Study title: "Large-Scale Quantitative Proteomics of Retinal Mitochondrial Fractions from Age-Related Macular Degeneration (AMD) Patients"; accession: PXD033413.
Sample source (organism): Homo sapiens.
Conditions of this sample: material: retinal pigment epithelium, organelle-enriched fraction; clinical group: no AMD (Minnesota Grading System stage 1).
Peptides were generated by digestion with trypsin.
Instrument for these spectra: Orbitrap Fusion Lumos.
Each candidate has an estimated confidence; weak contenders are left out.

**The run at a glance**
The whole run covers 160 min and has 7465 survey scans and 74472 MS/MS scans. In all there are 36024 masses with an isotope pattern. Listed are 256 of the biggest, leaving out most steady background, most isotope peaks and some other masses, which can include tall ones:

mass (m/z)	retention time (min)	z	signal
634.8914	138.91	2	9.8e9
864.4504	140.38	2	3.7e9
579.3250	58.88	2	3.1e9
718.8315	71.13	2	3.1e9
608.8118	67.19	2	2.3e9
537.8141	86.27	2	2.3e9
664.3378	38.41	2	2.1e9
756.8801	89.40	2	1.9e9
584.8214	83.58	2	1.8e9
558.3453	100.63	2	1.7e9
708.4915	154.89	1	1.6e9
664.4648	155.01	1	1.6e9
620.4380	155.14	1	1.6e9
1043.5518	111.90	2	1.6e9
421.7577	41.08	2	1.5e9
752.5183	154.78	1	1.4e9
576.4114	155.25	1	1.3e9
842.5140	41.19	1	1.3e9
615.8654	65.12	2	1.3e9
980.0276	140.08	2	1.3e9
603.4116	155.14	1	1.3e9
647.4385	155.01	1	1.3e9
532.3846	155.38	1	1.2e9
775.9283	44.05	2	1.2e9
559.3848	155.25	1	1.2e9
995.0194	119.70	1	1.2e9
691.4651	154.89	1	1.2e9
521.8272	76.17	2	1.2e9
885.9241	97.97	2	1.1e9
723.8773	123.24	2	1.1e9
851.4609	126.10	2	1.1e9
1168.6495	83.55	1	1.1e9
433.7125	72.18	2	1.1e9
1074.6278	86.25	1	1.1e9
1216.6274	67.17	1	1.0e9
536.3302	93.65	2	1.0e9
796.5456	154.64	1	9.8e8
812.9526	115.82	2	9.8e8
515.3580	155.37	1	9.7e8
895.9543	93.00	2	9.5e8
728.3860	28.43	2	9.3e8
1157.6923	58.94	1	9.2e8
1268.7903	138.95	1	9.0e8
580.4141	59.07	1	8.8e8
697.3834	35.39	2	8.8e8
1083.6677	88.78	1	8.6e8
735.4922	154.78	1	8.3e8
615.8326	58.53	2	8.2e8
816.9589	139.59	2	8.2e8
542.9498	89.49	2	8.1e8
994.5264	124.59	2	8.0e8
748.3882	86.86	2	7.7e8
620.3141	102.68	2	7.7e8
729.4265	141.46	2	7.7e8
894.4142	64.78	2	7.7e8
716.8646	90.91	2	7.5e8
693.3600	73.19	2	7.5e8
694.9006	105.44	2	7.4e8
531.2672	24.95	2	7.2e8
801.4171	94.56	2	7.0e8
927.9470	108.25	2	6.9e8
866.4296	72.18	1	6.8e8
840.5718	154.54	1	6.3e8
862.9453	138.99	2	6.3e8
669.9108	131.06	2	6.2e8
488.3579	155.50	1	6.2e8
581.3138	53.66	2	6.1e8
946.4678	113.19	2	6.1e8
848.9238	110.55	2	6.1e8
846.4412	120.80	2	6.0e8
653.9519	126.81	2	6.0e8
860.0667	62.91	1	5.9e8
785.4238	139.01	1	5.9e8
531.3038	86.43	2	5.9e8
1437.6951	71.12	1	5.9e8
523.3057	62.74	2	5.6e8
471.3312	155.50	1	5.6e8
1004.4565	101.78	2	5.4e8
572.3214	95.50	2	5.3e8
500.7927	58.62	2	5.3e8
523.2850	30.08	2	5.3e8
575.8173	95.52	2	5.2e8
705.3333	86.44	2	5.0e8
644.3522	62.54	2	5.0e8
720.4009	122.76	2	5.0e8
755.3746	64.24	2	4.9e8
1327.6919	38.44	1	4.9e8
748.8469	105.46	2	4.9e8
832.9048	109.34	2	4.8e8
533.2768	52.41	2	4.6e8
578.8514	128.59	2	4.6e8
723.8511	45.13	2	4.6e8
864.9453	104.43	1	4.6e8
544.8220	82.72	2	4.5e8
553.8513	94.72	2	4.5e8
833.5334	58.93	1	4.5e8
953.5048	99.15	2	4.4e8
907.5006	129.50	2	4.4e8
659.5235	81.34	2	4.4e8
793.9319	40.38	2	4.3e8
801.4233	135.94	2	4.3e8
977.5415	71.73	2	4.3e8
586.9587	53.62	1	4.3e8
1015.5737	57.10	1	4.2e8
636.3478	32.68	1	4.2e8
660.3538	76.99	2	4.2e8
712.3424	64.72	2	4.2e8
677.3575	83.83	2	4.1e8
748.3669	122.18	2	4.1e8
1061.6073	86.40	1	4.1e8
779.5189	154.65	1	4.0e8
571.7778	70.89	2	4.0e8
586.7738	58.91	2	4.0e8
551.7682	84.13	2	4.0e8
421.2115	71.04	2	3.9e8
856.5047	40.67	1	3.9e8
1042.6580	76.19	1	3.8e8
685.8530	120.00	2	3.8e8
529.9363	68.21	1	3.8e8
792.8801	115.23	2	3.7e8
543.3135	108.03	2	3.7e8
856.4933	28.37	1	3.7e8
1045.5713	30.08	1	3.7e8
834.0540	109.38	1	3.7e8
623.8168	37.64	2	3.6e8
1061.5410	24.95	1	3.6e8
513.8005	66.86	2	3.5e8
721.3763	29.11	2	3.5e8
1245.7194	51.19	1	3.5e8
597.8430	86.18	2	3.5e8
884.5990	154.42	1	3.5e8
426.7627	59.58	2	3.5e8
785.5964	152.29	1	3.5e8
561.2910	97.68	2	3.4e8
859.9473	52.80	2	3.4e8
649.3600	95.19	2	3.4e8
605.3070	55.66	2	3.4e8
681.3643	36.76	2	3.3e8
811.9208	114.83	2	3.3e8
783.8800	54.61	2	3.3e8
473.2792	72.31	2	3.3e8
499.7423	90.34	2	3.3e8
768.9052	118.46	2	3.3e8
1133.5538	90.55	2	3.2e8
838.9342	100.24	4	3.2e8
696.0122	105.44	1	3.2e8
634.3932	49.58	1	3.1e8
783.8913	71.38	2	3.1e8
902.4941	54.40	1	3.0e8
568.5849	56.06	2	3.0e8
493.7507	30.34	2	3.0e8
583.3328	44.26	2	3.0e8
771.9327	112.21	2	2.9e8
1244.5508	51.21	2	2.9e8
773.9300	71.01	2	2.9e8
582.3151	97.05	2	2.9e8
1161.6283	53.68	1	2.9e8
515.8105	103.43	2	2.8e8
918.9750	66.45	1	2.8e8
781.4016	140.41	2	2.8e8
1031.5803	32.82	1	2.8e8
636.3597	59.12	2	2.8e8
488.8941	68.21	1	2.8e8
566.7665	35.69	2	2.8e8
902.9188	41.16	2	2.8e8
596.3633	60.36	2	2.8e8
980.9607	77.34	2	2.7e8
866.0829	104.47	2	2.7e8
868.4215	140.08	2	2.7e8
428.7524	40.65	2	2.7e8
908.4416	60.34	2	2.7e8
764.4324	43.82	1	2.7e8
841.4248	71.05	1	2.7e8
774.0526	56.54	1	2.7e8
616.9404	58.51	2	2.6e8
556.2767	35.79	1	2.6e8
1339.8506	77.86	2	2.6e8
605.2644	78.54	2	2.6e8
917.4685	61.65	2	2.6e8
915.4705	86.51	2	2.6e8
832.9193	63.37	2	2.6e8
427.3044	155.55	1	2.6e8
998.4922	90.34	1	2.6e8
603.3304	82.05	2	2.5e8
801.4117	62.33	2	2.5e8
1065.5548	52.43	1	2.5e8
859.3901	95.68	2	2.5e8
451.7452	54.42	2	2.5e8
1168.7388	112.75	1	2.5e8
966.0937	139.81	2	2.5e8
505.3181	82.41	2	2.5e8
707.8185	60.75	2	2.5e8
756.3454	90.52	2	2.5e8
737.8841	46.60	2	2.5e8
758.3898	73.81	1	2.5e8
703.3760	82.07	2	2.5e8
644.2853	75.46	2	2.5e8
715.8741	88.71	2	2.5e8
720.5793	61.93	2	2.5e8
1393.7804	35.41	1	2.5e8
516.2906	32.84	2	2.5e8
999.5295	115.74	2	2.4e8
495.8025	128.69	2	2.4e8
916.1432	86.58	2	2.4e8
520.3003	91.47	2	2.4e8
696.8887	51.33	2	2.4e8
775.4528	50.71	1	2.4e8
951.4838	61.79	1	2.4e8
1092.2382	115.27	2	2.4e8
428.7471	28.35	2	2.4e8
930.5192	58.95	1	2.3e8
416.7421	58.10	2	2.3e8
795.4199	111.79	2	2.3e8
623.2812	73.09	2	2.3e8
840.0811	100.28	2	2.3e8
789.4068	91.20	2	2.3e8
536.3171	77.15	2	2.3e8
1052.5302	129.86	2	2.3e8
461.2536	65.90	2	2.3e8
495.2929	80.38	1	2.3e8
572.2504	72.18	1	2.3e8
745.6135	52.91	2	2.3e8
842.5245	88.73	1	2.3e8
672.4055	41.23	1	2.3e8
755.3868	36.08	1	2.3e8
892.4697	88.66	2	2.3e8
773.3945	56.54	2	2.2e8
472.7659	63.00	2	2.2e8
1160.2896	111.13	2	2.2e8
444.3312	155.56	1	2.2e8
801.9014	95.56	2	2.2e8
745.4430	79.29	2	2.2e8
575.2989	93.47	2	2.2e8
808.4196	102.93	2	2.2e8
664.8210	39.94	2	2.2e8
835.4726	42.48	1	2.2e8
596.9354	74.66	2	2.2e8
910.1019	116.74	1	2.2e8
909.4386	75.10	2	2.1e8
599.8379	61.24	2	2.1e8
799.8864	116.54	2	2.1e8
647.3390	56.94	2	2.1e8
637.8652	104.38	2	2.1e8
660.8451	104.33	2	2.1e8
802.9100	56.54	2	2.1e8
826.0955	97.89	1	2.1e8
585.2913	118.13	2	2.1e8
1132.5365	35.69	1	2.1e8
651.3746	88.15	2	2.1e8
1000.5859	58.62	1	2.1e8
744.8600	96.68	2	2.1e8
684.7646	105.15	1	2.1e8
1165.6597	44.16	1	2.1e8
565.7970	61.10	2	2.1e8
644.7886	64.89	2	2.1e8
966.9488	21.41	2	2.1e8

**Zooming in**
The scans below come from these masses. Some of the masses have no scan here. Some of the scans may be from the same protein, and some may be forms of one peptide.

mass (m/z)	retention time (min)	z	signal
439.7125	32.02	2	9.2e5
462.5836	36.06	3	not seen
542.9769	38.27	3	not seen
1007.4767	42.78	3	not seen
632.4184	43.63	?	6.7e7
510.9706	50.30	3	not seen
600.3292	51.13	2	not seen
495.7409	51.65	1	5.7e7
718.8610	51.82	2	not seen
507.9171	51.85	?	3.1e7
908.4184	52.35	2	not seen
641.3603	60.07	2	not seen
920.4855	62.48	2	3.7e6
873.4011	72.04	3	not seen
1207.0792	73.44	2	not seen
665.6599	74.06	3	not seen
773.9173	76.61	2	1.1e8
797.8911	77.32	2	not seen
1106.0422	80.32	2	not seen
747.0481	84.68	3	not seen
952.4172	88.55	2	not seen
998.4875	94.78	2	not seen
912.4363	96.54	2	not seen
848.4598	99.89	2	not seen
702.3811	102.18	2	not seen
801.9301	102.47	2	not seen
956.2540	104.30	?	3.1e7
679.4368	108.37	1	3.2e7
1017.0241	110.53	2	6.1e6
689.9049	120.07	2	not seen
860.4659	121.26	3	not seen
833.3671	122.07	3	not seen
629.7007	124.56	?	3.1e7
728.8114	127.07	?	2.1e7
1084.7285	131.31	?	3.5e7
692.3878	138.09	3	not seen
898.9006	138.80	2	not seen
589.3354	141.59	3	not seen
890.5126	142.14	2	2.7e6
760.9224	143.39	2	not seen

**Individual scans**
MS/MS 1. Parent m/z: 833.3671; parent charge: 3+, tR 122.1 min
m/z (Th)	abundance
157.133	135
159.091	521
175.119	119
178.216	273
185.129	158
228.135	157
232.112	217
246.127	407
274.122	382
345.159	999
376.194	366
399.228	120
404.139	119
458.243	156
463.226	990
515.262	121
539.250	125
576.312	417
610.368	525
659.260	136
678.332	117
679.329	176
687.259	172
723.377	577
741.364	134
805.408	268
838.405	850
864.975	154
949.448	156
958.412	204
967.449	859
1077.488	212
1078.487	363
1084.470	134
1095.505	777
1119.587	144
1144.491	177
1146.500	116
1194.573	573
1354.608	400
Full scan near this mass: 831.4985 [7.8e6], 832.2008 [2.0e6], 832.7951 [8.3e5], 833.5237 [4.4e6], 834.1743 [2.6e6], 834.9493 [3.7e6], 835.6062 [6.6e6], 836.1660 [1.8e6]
Peptide call: C[Carbamidomethyl]LALGPEC[Carbamidomethyl]GWC[Carbamidomethyl]VQEDFISGGSR (high)
Explained peaks: 157.133 -> int(LA-28); 159.091 -> imm W; 175.119 -> y1; 185.129 -> int(LA); 228.135 -> int(VQ); 246.127 -> a2; 274.122 -> b2; 345.159 -> b3; 376.194 -> y4; 404.139 -> int(C[Carbamidomethyl]GW); 458.243 -> b4; 463.226 -> y5; 515.262 -> b5; 539.250 -> y10-18(2+); 576.312 -> y6; 723.377 -> y7; 741.364 -> b7; 838.405 -> y8; 958.412 -> b9; 967.449 -> y9; 1078.487 -> y10-17; 1095.505 -> y10; 1144.491 -> b10; 1194.573 -> y11; 1354.608 -> y12

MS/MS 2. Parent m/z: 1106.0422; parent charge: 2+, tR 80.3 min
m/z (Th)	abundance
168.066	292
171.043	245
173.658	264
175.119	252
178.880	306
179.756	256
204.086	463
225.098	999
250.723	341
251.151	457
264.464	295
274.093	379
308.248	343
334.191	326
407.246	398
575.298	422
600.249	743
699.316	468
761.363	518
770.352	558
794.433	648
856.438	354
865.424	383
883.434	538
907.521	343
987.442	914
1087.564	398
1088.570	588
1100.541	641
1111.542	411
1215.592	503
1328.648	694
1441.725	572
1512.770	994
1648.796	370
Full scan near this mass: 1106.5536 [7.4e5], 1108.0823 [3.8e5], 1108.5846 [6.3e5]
Peptide call: SHNNFVAILDLPEGEHQYK (high)
Explained peaks: 225.098 -> b2; 575.298 -> y4; 600.249 -> b5; 699.316 -> b6; 761.363 -> y6; 770.352 -> b7; 865.424 -> b8-18; 883.434 -> b8; 987.442 -> y8; 1100.541 -> y9; 1111.542 -> b10; 1328.648 -> y11; 1441.725 -> y12; 1512.770 -> y13

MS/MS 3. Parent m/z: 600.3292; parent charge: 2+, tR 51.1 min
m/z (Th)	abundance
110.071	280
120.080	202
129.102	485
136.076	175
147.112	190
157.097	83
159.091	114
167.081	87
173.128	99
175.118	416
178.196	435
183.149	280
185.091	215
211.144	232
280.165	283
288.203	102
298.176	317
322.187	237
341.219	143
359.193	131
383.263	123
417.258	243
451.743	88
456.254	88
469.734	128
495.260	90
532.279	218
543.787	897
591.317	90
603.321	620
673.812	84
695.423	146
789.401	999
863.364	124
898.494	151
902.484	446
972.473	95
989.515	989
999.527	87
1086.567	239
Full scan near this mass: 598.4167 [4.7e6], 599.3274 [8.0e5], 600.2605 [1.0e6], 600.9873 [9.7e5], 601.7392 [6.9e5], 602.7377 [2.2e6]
Peptide call: LPSLWADNKR (high)
Explained peaks: 157.097 -> int(PS-28); 159.091 -> imm W; 167.081 -> int(PS-18); 175.118 -> y1; 183.149 -> a2; 185.091 -> int(PS); 211.144 -> b2; 280.165 -> b3-18; 298.176 -> b3; 417.258 -> y3; 451.743 -> y7(2+); 495.260 -> y8(2+); 532.279 -> y4; 543.787 -> y9(2+); 603.321 -> y5; 789.401 -> y6; 902.484 -> y7; 989.515 -> y8; 1086.567 -> y9

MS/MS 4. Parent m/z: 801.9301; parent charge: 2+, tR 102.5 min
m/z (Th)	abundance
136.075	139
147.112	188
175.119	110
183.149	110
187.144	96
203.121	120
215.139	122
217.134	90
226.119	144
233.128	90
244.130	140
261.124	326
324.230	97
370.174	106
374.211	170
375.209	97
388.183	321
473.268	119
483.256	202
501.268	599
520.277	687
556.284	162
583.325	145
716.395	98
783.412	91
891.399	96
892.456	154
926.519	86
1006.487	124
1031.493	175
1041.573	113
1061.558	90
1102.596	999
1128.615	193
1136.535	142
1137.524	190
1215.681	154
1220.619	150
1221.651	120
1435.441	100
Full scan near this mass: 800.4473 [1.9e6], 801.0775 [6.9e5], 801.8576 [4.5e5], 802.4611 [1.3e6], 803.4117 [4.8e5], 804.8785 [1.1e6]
Peptide call: SGDKIPLLC[Carbamidomethyl]VPFEK (fairly high)
Explained peaks: 147.112 -> y1; 244.130 -> int(DK); 324.230 -> int(IPL); 370.174 -> b4-18; 388.183 -> b4; 473.268 -> a5; 483.256 -> b5-18; 501.268 -> b5; 520.277 -> y4; 583.325 -> int(PLLC[Carbamidomethyl]V); 892.456 -> y7; 1102.596 -> y9; 1215.681 -> y10

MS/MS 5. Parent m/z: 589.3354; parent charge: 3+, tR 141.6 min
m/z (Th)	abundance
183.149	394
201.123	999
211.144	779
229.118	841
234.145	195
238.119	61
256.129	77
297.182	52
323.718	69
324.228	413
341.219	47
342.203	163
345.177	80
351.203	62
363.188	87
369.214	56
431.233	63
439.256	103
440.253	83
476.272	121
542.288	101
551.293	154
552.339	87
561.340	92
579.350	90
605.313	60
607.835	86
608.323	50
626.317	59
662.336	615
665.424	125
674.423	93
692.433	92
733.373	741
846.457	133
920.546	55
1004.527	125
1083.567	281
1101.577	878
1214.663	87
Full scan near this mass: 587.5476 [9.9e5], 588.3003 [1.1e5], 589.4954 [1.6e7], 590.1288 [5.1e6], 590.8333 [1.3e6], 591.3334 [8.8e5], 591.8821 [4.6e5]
Peptide call: DLLPLLPGTIAGEIESK (high)
Explained peaks: 183.149 -> int(LP-28); 201.123 -> a2; 211.144 -> int(LP); 229.118 -> b2; 234.145 -> y2; 238.119 -> int(PGT-18); 256.129 -> int(PGT); 324.228 -> int(LLP); 342.203 -> b3; 345.177 -> y3-18; 363.188 -> y3; 369.214 -> int(LPGT); 439.256 -> b4; 440.253 -> int(PGTIA); 476.272 -> y4; 542.288 -> y11-18(2+); 551.293 -> y11(2+); 552.339 -> b5; 579.350 -> int(PLLPGT); 605.313 -> y5; 607.835 -> y12(2+); 662.336 -> y6; 665.424 -> b6; 733.373 -> y7; 846.457 -> y8; 920.546 -> b9; 1004.527 -> y10; 1083.567 -> y11-18; 1101.577 -> y11; 1214.663 -> y12

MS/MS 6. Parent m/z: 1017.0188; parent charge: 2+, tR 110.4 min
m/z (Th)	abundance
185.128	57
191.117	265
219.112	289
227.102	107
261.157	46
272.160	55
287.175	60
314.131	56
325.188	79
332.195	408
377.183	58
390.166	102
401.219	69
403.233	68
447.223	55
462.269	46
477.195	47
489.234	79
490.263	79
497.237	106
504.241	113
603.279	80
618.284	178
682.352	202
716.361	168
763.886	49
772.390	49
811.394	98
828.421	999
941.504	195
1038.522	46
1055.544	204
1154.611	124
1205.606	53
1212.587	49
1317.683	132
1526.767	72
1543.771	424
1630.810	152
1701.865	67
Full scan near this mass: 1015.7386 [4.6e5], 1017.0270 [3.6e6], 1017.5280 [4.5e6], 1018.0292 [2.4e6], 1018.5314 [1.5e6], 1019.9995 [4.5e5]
Peptide call: AFLASPEYVNLPINGN[Deamidated]GKQ (medium)
Explained peaks: 185.128 -> int(LA); 191.117 -> a2; 219.112 -> b2; 227.102 -> int(PE); 261.157 -> int(FL); 272.160 -> int(LAS); 325.188 -> int(NLP); 332.195 -> b3; 377.183 -> int(YVN); 390.166 -> int(PEY); 403.233 -> b4; 447.223 -> y4; 462.269 -> a5; 477.195 -> int(SPEY); 489.234 -> int(PEYV); 490.263 -> b5; 497.237 -> int(PINGN[Deamidated]); 504.241 -> y5; 603.279 -> int(PEYVN); 618.284 -> y6; 716.361 -> b7; 763.886 -> y14-17(2+); 772.390 -> y14(2+); 811.394 -> y8-17; 828.421 -> y8; 941.504 -> y9; 1038.522 -> y10-17; 1055.544 -> y10; 1154.611 -> y11; 1205.606 -> b11; 1317.683 -> y12; 1526.767 -> y14-17; 1543.771 -> y14; 1630.810 -> y15; 1701.865 -> b16

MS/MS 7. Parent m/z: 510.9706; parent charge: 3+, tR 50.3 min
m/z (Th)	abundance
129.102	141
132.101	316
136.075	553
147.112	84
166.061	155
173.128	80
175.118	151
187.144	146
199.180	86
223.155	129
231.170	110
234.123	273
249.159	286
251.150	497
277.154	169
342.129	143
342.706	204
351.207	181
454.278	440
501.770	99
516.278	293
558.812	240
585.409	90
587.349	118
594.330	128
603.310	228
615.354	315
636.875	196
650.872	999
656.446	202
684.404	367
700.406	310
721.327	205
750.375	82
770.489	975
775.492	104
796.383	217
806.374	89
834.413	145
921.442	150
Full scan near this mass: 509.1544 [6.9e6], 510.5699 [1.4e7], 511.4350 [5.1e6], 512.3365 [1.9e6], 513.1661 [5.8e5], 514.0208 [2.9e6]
Peptide call: RKPKPPAPEDLAVI (fairly high)
Explained peaks: 132.101 -> y1; 231.170 -> y2; 342.129 -> int(PED); 558.812 -> b10(2+); 615.354 -> b11(2+); 650.872 -> b12(2+); 700.406 -> b13(2+); 775.492 -> b7

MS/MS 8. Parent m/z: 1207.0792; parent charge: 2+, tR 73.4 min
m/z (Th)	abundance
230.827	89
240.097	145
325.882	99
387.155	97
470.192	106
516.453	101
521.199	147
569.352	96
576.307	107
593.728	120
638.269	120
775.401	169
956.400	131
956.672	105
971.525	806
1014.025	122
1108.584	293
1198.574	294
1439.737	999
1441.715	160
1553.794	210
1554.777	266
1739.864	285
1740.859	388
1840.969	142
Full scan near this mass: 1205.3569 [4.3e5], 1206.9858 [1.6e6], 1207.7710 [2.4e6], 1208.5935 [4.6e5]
Peptide call: EQETSVWNPSFHPVAQGSLGSR (fairly high)
Explained peaks: 240.097 -> b2-18; 387.155 -> b3; 470.192 -> b4-18; 576.307 -> y6; 775.401 -> y8; 956.400 -> b8-18; 971.525 -> y10; 1014.025 -> y19(2+); 1108.584 -> y11; 1198.574 -> precursor-17(2+); 1439.737 -> y14; 1553.794 -> y15; 1739.864 -> y16; 1740.859 -> y16 isotope

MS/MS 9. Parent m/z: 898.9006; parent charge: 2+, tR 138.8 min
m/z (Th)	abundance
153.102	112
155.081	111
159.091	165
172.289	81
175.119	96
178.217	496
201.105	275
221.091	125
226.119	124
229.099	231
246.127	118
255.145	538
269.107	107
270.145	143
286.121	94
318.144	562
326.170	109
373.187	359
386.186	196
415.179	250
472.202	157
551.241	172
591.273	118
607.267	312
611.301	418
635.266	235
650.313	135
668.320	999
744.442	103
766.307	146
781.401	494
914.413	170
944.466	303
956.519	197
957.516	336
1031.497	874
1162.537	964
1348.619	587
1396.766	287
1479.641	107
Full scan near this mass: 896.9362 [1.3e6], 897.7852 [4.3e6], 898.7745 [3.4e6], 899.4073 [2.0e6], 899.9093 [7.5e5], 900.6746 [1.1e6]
Peptide call: YGPMWMSYLGPQMHV (high)
Explained peaks: 155.081 -> int(GP); 159.091 -> imm W; 201.105 -> int(PM-28); 221.091 -> b2; 226.119 -> int(PQ); 229.099 -> int(PM); 255.145 -> y2; 269.107 -> int(MH); 286.121 -> int(GPM); 318.144 -> b3; 386.186 -> y3; 415.179 -> int(PMW); 472.202 -> int(GPMW); 607.267 -> a5; 611.301 -> y5; 635.266 -> b5; 668.320 -> y6; 766.307 -> b6; 781.401 -> y7; 944.466 -> y8; 1031.497 -> y9; 1162.537 -> y10; 1348.619 -> y11; 1479.641 -> y12

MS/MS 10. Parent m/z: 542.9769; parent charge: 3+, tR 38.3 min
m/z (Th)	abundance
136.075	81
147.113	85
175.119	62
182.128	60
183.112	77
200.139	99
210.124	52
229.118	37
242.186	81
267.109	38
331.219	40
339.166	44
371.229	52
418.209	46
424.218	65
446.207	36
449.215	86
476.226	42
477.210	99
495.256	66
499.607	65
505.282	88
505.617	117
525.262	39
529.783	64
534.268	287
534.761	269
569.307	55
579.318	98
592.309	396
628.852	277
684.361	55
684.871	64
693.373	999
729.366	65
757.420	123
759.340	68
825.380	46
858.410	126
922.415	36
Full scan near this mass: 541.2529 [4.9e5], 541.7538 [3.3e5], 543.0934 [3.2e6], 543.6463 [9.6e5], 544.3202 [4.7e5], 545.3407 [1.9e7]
Peptide call: LKEVVLQVEEERR (high)
Explained peaks: 175.119 -> y1; 229.118 -> int(EV); 242.186 -> b2; 331.219 -> y2; 371.229 -> b3; 505.282 -> y12(3+); 505.617 -> y12(3+) isotope; 529.783 -> y8(2+); 579.318 -> y9(2+); 628.852 -> y10(2+); 684.361 -> y11-18(2+); 693.373 -> y11(2+); 757.420 -> y12(2+)

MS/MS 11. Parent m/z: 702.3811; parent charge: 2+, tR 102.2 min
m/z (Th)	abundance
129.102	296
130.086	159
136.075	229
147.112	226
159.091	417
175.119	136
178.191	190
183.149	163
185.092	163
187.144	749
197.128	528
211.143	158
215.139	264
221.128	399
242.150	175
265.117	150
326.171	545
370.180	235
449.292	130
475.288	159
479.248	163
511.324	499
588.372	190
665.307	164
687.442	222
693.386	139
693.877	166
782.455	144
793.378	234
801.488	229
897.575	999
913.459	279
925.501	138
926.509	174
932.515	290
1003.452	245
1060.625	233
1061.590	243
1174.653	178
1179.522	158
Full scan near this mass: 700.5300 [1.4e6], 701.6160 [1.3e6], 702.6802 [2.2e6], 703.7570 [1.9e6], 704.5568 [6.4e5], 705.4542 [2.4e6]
Peptide call: QTLEMNLTNLVK (fairly high)
Explained peaks: 129.102 -> y1-18; 130.086 -> y1-17; 147.112 -> y1; 326.171 -> b3-17; 687.442 -> y6; 693.386 -> precursor-18(2+); 693.877 -> precursor-17(2+); 801.488 -> y7; 913.459 -> b8-18; 932.515 -> y8; 1174.653 -> y10

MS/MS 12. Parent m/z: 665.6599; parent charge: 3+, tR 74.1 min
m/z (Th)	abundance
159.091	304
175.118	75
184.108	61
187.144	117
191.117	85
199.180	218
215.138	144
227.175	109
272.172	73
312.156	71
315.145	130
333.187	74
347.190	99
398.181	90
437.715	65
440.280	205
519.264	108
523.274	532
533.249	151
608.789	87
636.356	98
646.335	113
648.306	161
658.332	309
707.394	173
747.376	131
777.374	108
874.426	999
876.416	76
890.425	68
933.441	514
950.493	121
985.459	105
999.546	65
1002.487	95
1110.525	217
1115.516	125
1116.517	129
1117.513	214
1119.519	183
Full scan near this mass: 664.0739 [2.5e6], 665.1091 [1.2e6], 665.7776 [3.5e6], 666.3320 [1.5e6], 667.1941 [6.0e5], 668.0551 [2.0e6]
Peptide call: LLAQEC[Carbamidomethyl]AVC[Carbamidomethyl]GWALPHNR (fairly high)
Explained peaks: 159.091 -> imm W; 175.118 -> y1; 199.180 -> a2; 227.175 -> b2; 315.145 -> int(GWA); 523.274 -> y4; 636.356 -> y5; 707.394 -> y6; 950.493 -> y8; 1110.525 -> y9

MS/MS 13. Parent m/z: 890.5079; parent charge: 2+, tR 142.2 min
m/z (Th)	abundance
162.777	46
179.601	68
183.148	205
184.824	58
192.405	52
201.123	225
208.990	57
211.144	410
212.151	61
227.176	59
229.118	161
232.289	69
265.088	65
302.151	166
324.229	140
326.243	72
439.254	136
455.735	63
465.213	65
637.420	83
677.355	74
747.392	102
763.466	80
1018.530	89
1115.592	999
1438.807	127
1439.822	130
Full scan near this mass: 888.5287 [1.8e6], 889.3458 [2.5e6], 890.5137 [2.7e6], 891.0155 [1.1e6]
Peptide call: DLLPLLPGTIAGE[Methyl]IESK (very low) / DLLPLLPGTIAGEIE[Methyl]SK (very low)
The fragments leave the site open.
Explained peaks (best match): 183.148 -> int(LP-28); 201.123 -> a2; 211.144 -> int(LP); 227.176 -> int(LL); 229.118 -> b2; 324.229 -> int(LLP); 439.254 -> b4; 747.392 -> y7; 1018.530 -> y10; 1115.592 -> y11; 1438.807 -> y14; 1439.822 -> y14 isotope

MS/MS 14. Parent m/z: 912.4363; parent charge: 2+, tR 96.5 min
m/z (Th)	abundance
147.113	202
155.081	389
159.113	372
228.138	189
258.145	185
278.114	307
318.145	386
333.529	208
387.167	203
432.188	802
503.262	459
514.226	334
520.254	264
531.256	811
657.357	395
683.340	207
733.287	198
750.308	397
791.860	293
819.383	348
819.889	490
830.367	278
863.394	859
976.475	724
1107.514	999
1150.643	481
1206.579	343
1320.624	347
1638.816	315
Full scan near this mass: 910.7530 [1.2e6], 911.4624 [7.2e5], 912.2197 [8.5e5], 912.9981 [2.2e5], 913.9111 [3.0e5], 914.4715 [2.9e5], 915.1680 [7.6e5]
Peptide call: SVPGYNVMILDDNMQK (high)
Explained peaks: 147.113 -> y1; 155.081 -> int(PG); 159.113 -> a2; 258.145 -> y2-17; 278.114 -> int(YN); 318.145 -> int(PGY); 432.188 -> int(PGYN); 520.254 -> y4; 531.256 -> int(PGYNV); 733.287 -> y6-17; 750.308 -> y6; 819.383 -> y14(2+); 819.889 -> y14(2+) isotope; 863.394 -> y7; 976.475 -> y8; 1107.514 -> y9; 1206.579 -> y10; 1320.624 -> y11

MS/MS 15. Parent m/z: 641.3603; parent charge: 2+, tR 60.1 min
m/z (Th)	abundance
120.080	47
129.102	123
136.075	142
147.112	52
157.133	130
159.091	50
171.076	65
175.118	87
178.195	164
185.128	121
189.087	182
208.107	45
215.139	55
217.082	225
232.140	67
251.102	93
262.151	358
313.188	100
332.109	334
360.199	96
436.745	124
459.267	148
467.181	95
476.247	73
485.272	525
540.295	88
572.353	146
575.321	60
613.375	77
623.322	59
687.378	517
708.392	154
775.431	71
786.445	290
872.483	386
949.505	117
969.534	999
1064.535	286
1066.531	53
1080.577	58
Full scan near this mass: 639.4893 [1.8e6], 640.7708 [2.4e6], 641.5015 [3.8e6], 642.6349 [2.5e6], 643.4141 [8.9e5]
Peptide call: LAQPPSLVVDSR (high)
Explained peaks: 157.133 -> a2; 175.118 -> y1; 185.128 -> b2; 262.151 -> y2; 313.188 -> b3; 436.745 -> y8(2+); 476.247 -> y4; 485.272 -> y9(2+); 540.295 -> y10-18(2+); 575.321 -> y5; 775.431 -> y7; 872.483 -> y8; 969.534 -> y9; 1080.577 -> y10-17

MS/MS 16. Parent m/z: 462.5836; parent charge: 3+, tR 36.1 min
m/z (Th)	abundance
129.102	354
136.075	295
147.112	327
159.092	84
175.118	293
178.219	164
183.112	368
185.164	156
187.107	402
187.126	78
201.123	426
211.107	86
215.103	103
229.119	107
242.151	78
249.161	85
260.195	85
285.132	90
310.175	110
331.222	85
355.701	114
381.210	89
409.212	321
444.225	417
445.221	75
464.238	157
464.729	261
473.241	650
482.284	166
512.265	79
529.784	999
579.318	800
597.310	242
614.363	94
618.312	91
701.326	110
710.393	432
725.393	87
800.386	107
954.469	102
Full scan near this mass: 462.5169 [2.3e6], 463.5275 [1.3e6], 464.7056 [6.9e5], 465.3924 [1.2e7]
Compared with scan 10, this peptide measures about 241.18 Da lighter. Recurring here: that scan's y1, y2, y8(2+) and y9(2+).
Peptide call: EVVLQVEEERR (high)
Explained peaks: 175.118 -> y1; 201.123 -> a2; 211.107 -> b2-18; 229.119 -> b2; 242.151 -> int(LQ); 310.175 -> b3-18; 331.222 -> y2; 409.212 -> y6(2+); 464.238 -> y7-18(2+); 464.729 -> y7-17(2+); 473.241 -> y7(2+); 529.784 -> y8(2+); 579.318 -> y9(2+); 597.310 -> b10-18(2+); 701.326 -> y5-17; 800.386 -> y6-17

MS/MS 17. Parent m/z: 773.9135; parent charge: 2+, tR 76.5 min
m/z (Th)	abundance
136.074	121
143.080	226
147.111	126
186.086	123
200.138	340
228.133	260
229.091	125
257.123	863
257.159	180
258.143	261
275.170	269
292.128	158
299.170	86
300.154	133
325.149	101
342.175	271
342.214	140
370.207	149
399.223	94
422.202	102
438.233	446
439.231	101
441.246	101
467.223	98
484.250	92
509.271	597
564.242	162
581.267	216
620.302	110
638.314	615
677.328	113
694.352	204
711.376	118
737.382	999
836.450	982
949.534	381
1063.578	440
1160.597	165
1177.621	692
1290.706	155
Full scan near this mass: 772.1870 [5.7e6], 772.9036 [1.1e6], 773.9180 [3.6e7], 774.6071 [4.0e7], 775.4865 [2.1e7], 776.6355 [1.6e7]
Peptide call: AANLNNLVVEAYQK (high)
Explained peaks: 136.074 -> imm Y; 143.080 -> b2; 147.111 -> y1; 186.086 -> int(AN); 200.138 -> int(NL-28); 228.133 -> int(NL); 229.091 -> int(NN); 257.123 -> b3; 257.159 -> y2-18; 258.143 -> y2-17; 275.170 -> y2; 292.128 -> int(YQ); 299.170 -> int(ANL); 300.154 -> int(VEA); 342.175 -> int(NLN); 342.214 -> a4; 370.207 -> b4; 399.223 -> int(VVEA); 438.233 -> y3; 441.246 -> int(NNLV); 467.223 -> b5-17; 484.250 -> b5; 509.271 -> y4; 581.267 -> b6-17; 620.302 -> y5-18; 638.314 -> y5; 694.352 -> b7-17; 711.376 -> b7; 737.382 -> y6; 836.450 -> y7; 949.534 -> y8; 1063.578 -> y9; 1160.597 -> y10-17; 1177.621 -> y10; 1290.706 -> y11

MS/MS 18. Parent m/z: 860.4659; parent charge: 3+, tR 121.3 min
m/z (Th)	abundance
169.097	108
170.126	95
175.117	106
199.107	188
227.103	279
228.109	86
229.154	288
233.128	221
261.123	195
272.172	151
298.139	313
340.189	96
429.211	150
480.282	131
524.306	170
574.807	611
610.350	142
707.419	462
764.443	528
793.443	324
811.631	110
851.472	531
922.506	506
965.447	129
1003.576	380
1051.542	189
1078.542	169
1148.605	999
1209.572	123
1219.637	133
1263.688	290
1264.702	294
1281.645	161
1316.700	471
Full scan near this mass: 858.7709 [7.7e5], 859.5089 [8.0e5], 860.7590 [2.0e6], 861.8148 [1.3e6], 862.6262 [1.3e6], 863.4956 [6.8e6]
Peptide call: LPELAPTAPLPYPAPEASGPPAVAPR (high)
Explained peaks: 169.097 -> int(AP); 175.117 -> y1; 199.107 -> int(PT); 227.103 -> int(PE); 233.128 -> int(PY-28); 261.123 -> int(PY); 272.172 -> y2; 298.139 -> int(APE); 340.189 -> b3; 429.211 -> int(PYPA); 480.282 -> int(PTAPL); 524.306 -> b5; 574.807 -> y12(2+); 707.419 -> y7; 764.443 -> y8; 793.443 -> b8; 851.472 -> y9; 922.506 -> y10; 1003.576 -> b10; 1051.542 -> y11; 1148.605 -> y12; 1219.637 -> y13; 1263.688 -> b12; 1264.702 -> b12 isotope; 1316.700 -> y14

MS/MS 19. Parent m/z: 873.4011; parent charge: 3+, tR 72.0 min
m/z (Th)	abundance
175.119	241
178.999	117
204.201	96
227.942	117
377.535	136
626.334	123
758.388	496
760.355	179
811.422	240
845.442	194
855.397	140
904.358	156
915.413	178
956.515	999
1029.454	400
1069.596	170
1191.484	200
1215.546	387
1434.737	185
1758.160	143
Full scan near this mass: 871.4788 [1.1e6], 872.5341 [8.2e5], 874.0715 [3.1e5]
Peptide call: YMNGHSDVVMGLVSVNC[Carbamidomethyl]ESLHNR (fairly high)
Explained peaks: 175.119 -> y1; 626.334 -> y5; 904.358 -> b8; 915.413 -> y7; 1029.454 -> y8; 1191.484 -> b11; 1215.546 -> y10

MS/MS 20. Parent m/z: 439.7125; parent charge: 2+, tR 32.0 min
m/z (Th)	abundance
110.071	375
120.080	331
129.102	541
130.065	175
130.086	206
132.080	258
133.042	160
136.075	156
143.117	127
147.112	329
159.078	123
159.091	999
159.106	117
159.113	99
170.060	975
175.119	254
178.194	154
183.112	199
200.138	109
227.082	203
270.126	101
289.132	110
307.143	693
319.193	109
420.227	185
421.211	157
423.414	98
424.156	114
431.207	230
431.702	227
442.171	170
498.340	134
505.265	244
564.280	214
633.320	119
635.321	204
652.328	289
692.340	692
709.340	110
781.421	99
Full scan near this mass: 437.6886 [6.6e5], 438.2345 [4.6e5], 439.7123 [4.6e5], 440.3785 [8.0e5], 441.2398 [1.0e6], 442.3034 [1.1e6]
Peptide call: WGAGSIC[Carbamidomethyl]K (high)
Explained peaks: 129.102 -> y1-18; 130.086 -> y1-17; 133.042 -> imm C(cam); 147.112 -> y1; 159.091 -> imm W; 289.132 -> y2-18; 307.143 -> y2; 420.227 -> y3; 564.280 -> y5; 635.321 -> y6; 692.340 -> y7

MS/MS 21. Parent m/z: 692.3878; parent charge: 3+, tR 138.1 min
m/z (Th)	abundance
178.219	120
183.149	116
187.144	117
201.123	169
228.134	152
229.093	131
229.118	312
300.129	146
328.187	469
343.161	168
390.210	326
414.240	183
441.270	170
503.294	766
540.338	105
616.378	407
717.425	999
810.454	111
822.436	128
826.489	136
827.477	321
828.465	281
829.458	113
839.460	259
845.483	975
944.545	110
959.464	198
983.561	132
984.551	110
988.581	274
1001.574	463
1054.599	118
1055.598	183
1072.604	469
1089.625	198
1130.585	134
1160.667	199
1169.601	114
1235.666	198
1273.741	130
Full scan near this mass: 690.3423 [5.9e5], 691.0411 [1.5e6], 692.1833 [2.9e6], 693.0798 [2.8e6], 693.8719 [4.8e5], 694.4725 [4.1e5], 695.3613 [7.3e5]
Peptide call: GGLDLAFQLATPNEIFLKK (fairly high)
Explained peaks: 228.134 -> b3; 343.161 -> b4; 810.454 -> y14(2+); 988.581 -> y8; 1072.604 -> y9-17; 1089.625 -> y9; 1160.667 -> y10; 1273.741 -> y11
Probable co-eluting peptide: LDVLVNNAYAGVQTILNTR [z=3] - 229.118 -> b2; 328.187 -> b3; 390.210 -> y3; 441.270 -> b4; 503.294 -> y4; 540.338 -> b5; 616.378 -> y5; 717.425 -> y6; 839.460 -> b8; 845.483 -> y7; 944.545 -> y8; 1001.574 -> y9; 1130.585 -> b11; 1235.666 -> y11

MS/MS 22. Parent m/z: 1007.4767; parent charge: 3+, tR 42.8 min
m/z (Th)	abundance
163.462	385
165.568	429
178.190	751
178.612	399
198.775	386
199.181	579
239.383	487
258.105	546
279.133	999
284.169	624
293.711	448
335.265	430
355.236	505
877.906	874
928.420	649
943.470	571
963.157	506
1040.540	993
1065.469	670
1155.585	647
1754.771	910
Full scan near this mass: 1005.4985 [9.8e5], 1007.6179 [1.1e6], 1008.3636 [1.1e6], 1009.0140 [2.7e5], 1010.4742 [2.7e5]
Peptide call: ILQEYQVQYTPQGDSDN[Deamidated]GKENQTVHK (low)
Explained peaks: 199.181 -> a2; 258.105 -> int(QE); 284.169 -> y2; 355.236 -> b3; 877.906 -> y16(2+); 928.420 -> y17(2+); 1040.540 -> y9; 1065.469 -> y19-17(2+); 1155.585 -> y10; 1754.771 -> y16

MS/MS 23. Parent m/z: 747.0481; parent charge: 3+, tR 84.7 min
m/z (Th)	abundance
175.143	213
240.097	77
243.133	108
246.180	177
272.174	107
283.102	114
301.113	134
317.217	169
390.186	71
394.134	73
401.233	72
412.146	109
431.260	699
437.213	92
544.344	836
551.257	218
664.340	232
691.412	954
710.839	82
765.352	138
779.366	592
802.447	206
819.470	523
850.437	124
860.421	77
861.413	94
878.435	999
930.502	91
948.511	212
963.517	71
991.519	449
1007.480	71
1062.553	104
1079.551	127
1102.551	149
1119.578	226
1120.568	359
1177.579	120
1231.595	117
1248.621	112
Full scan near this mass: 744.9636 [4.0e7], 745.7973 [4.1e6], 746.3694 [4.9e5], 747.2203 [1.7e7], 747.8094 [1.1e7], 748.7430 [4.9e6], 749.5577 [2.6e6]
Peptide call: no peptide assigned

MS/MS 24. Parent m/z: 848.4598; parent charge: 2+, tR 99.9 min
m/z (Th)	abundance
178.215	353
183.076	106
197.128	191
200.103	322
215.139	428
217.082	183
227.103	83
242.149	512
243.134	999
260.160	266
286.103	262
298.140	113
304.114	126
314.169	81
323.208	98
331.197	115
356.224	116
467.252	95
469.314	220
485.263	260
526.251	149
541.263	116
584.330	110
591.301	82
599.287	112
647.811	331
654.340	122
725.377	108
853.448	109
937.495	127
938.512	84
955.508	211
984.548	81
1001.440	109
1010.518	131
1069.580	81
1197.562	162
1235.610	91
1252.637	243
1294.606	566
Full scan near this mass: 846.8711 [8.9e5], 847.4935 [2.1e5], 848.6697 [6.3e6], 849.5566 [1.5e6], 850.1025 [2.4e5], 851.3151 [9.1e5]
Peptide call: EIIEVQKDPEALAQL (high)
Explained peaks: 200.103 -> int(AQ); 215.139 -> a2; 227.103 -> int(PE); 242.149 -> y2-18; 243.134 -> b2; 260.160 -> y2; 298.140 -> int(PEA); 314.169 -> y3-17; 331.197 -> y3; 356.224 -> b3; 467.252 -> b4-18; 485.263 -> b4; 584.330 -> b5; 591.301 -> b10(2+); 937.495 -> b8-18; 955.508 -> b8; 984.548 -> y9; 1235.610 -> b11-17; 1252.637 -> b11

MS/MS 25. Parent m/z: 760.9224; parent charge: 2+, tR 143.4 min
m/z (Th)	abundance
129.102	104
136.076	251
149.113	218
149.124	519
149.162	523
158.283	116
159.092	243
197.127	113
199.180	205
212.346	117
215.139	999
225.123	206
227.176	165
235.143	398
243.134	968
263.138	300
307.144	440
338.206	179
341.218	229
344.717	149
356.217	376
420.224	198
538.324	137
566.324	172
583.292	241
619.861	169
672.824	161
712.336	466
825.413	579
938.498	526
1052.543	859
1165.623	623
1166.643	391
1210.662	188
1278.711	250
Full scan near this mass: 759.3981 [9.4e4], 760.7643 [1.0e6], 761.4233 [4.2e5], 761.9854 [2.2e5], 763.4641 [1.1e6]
Peptide call: ELLLNLIEYLC[Carbamidomethyl]K (high)
Explained peaks: 129.102 -> y1-18; 136.076 -> imm Y; 199.180 -> int(LL-28); 215.139 -> a2; 225.123 -> b2-18; 227.176 -> int(LL); 243.134 -> b2; 307.144 -> y2; 338.206 -> b3-18; 341.218 -> int(LLN); 356.217 -> b3; 420.224 -> y3; 566.324 -> b5-17; 583.292 -> y4; 712.336 -> y5; 825.413 -> y6; 938.498 -> y7; 1052.543 -> y8; 1165.623 -> y9; 1278.711 -> y10

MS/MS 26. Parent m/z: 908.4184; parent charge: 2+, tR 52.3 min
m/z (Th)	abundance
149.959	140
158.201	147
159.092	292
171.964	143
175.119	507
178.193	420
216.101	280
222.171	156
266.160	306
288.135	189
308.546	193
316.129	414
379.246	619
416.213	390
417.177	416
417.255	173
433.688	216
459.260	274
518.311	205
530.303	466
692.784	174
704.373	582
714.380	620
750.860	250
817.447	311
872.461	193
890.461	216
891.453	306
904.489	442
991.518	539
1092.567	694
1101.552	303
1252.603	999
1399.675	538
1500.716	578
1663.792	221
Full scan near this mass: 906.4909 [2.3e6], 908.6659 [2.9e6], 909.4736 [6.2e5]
Peptide call: WETFC[Carbamidomethyl]TSSLGETNKR (high)
Explained peaks: 159.092 -> imm W; 175.119 -> y1; 288.135 -> a2; 316.129 -> b2; 417.177 -> b3; 417.255 -> y3; 518.311 -> y4; 704.373 -> y6; 750.860 -> y13(2+); 817.447 -> y7; 904.489 -> y8; 991.518 -> y9; 1092.567 -> y10; 1252.603 -> y11; 1399.675 -> y12; 1500.716 -> y13

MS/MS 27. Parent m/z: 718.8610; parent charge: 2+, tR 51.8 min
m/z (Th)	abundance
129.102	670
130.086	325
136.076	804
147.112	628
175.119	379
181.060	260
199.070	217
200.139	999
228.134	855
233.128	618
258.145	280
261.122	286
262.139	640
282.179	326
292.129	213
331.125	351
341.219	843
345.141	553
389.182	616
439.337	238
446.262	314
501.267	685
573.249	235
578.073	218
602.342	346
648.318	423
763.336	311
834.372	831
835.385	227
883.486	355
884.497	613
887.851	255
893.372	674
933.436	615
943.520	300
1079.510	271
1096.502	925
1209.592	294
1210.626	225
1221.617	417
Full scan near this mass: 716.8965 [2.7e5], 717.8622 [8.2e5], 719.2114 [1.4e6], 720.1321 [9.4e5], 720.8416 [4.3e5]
Peptide call: NLLYVADSYNHK (high)
Explained peaks: 129.102 -> y1-18; 130.086 -> y1-17; 136.076 -> imm Y; 147.112 -> y1; 200.139 -> a2; 228.134 -> b2; 341.219 -> b3; 648.318 -> y5; 763.336 -> y6; 834.372 -> y7; 933.436 -> y8; 1096.502 -> y9; 1209.592 -> y10

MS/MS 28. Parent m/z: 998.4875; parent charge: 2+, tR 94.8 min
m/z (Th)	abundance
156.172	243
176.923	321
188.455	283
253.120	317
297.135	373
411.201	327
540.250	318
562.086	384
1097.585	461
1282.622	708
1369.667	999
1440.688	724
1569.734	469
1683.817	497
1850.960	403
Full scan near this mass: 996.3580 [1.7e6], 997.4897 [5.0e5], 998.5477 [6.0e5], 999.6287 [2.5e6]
Peptide call: not identified

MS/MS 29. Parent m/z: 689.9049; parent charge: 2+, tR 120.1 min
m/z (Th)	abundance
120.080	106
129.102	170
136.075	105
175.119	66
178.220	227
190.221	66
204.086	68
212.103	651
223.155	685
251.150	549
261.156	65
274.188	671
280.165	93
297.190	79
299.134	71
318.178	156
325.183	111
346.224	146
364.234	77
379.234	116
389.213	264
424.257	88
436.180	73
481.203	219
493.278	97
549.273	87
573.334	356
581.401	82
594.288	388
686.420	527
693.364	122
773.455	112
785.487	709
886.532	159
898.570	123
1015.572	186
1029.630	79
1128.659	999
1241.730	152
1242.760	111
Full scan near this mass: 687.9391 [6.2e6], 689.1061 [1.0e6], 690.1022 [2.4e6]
Peptide call: HILELASILDVR (high)
Explained peaks: 175.119 -> y1; 223.155 -> a2; 251.150 -> b2; 274.188 -> y2; 346.224 -> b3-18; 364.234 -> b3; 389.213 -> y3; 493.278 -> b4; 773.455 -> y7; 886.532 -> y8; 1015.572 -> y9; 1128.659 -> y10; 1241.730 -> y11

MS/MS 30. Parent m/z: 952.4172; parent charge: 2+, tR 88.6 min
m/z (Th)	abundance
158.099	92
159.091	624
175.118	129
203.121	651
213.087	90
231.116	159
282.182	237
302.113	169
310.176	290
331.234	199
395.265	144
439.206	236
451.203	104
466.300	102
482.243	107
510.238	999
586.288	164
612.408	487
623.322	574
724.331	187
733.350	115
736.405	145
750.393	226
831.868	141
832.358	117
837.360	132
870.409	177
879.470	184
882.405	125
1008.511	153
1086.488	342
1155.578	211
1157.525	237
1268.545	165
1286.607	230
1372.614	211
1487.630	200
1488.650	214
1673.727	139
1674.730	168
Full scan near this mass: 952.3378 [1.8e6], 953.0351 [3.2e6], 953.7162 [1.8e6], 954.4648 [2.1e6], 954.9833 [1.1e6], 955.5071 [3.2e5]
Peptide call: MVWDSQASEHFFEYK (high)
Explained peaks: 159.091 -> imm W; 203.121 -> a2; 231.116 -> b2; 310.176 -> y2; 586.288 -> y4; 733.350 -> y5; 837.360 -> y13(2+); 870.409 -> y6; 1086.488 -> y8; 1157.525 -> y9; 1268.545 -> y10-17; 1372.614 -> y11; 1487.630 -> y12; 1673.727 -> y13; 1674.730 -> y13 isotope

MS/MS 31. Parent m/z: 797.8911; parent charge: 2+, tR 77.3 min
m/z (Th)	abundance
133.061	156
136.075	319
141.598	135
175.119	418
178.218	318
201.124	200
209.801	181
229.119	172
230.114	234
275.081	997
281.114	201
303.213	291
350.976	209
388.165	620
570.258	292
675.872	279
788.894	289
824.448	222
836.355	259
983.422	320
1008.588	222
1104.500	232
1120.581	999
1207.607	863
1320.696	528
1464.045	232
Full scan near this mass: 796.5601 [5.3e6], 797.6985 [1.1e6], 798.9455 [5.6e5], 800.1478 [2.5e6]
Peptide call: NC[Carbamidomethyl]LSPEDIIDKYK (fairly high)
Explained peaks: 136.075 -> imm Y; 201.124 -> int(LS); 275.081 -> b2; 388.165 -> b3; 788.894 -> precursor-18(2+); 1120.581 -> y9; 1207.607 -> y10; 1320.696 -> y11

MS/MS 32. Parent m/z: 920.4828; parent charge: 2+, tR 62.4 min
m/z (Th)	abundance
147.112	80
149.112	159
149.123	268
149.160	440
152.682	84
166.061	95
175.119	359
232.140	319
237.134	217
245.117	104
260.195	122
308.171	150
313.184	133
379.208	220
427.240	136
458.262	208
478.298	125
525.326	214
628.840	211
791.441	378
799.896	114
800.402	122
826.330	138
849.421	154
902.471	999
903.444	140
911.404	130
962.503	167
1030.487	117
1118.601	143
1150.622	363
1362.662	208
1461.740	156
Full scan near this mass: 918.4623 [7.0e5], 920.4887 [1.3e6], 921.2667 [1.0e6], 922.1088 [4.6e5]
Peptide call: unidentified

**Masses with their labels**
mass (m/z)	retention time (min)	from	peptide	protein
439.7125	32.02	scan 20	WGAGSIC[Carbamidomethyl]K	FUCA2
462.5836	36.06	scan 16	EVVLQVEEERR	MYH14
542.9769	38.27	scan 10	LKEVVLQVEEERR	MYH14
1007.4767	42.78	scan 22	ILQEYQVQYTPQGDSDN[Deamidated]GKENQTVHK (uncertain)	GLS, if the peptide is right
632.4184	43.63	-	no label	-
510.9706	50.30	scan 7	RKPKPPAPEDLAVI	ACSL1
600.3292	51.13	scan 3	LPSLWADNKR	CPD
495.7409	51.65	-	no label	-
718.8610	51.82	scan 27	NLLYVADSYNHK	NHLRC2
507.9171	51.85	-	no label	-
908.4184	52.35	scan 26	WETFC[Carbamidomethyl]TSSLGETNKR	PPP6R3
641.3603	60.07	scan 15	LAQPPSLVVDSR	RNF31
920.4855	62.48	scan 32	no label	-
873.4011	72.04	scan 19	YMNGHSDVVMGLVSVNC[Carbamidomethyl]ESLHNR	CTH
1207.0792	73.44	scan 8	EQETSVWNPSFHPVAQGSLGSR	MAP4
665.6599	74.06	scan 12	LLAQEC[Carbamidomethyl]AVC[Carbamidomethyl]GWALPHNR	RNF31
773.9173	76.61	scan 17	AANLNNLVVEAYQK	ITGB8
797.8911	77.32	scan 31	NC[Carbamidomethyl]LSPEDIIDKYK	TRAPPC9
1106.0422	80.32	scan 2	SHNNFVAILDLPEGEHQYK	PRKAB1
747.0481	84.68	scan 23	no label	-
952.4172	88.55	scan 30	MVWDSQASEHFFEYK	CHID1
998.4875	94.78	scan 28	no label	-
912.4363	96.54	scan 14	SVPGYNVMILDDNMQK	ACSS3
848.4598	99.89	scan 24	EIIEVQKDPEALAQL	APPL2
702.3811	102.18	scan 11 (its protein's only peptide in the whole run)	QTLEMNLTNLVK	MID2 (rests on one peptide)
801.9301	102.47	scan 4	SGDKIPLLC[Carbamidomethyl]VPFEK	TRAPPC9
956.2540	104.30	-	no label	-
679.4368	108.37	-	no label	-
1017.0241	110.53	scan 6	AFLASPEYVNLPINGN[Deamidated]GKQ (uncertain)	GSTP1, if the peptide is right
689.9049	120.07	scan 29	HILELASILDVR	SCAI
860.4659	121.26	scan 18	LPELAPTAPLPYPAPEASGPPAVAPR	VPS37B
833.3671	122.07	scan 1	C[Carbamidomethyl]LALGPEC[Carbamidomethyl]GWC[Carbamidomethyl]VQEDFISGGSR	ITGB8
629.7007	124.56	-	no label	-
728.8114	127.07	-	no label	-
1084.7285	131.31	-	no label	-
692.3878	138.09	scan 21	GGLDLAFQLATPNEIFLKK	UFSP2
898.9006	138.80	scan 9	YGPMWMSYLGPQMHV	CYP27A1
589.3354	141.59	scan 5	DLLPLLPGTIAGEIESK	ITGB8
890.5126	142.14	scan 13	DLLPLLPGTIAGE[Methyl]IESK (only a guess)	ITGB8, if the peptide is right
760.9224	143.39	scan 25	ELLLNLIEYLC[Carbamidomethyl]K	CPD

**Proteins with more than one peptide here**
- Scans 1, 5 and 17: 3 peptides of Integrin beta-8 (ITGB8, P26012). These scans cover residues 58-79 and 353-383 of its 769 residues. Scan 13 may belong here too.
- Scans 3 and 25: 2 peptides of Carboxypeptidase D (CPD, O75976). These scans cover residues 572-583 and 1193-1202 of its 1380 residues.
- Scans 4 and 31: 2 peptides of Trafficking protein particle complex subunit 9 (TRAPPC9, Q96Q05). These scans cover residues 171-184 and 316-328 of its 1148 residues.
- Scans 10 and 16: 2 peptides of Myosin-14 (MYH14, Q7Z406). These scans cover residues 1868-1880 of its 1995 residues.
- Scans 12 and 15: 2 peptides of E3 ubiquitin-protein ligase RNF31 (RNF31, Q96EP0). These scans cover residues 378-389 and 694-710 of its 1072 residues.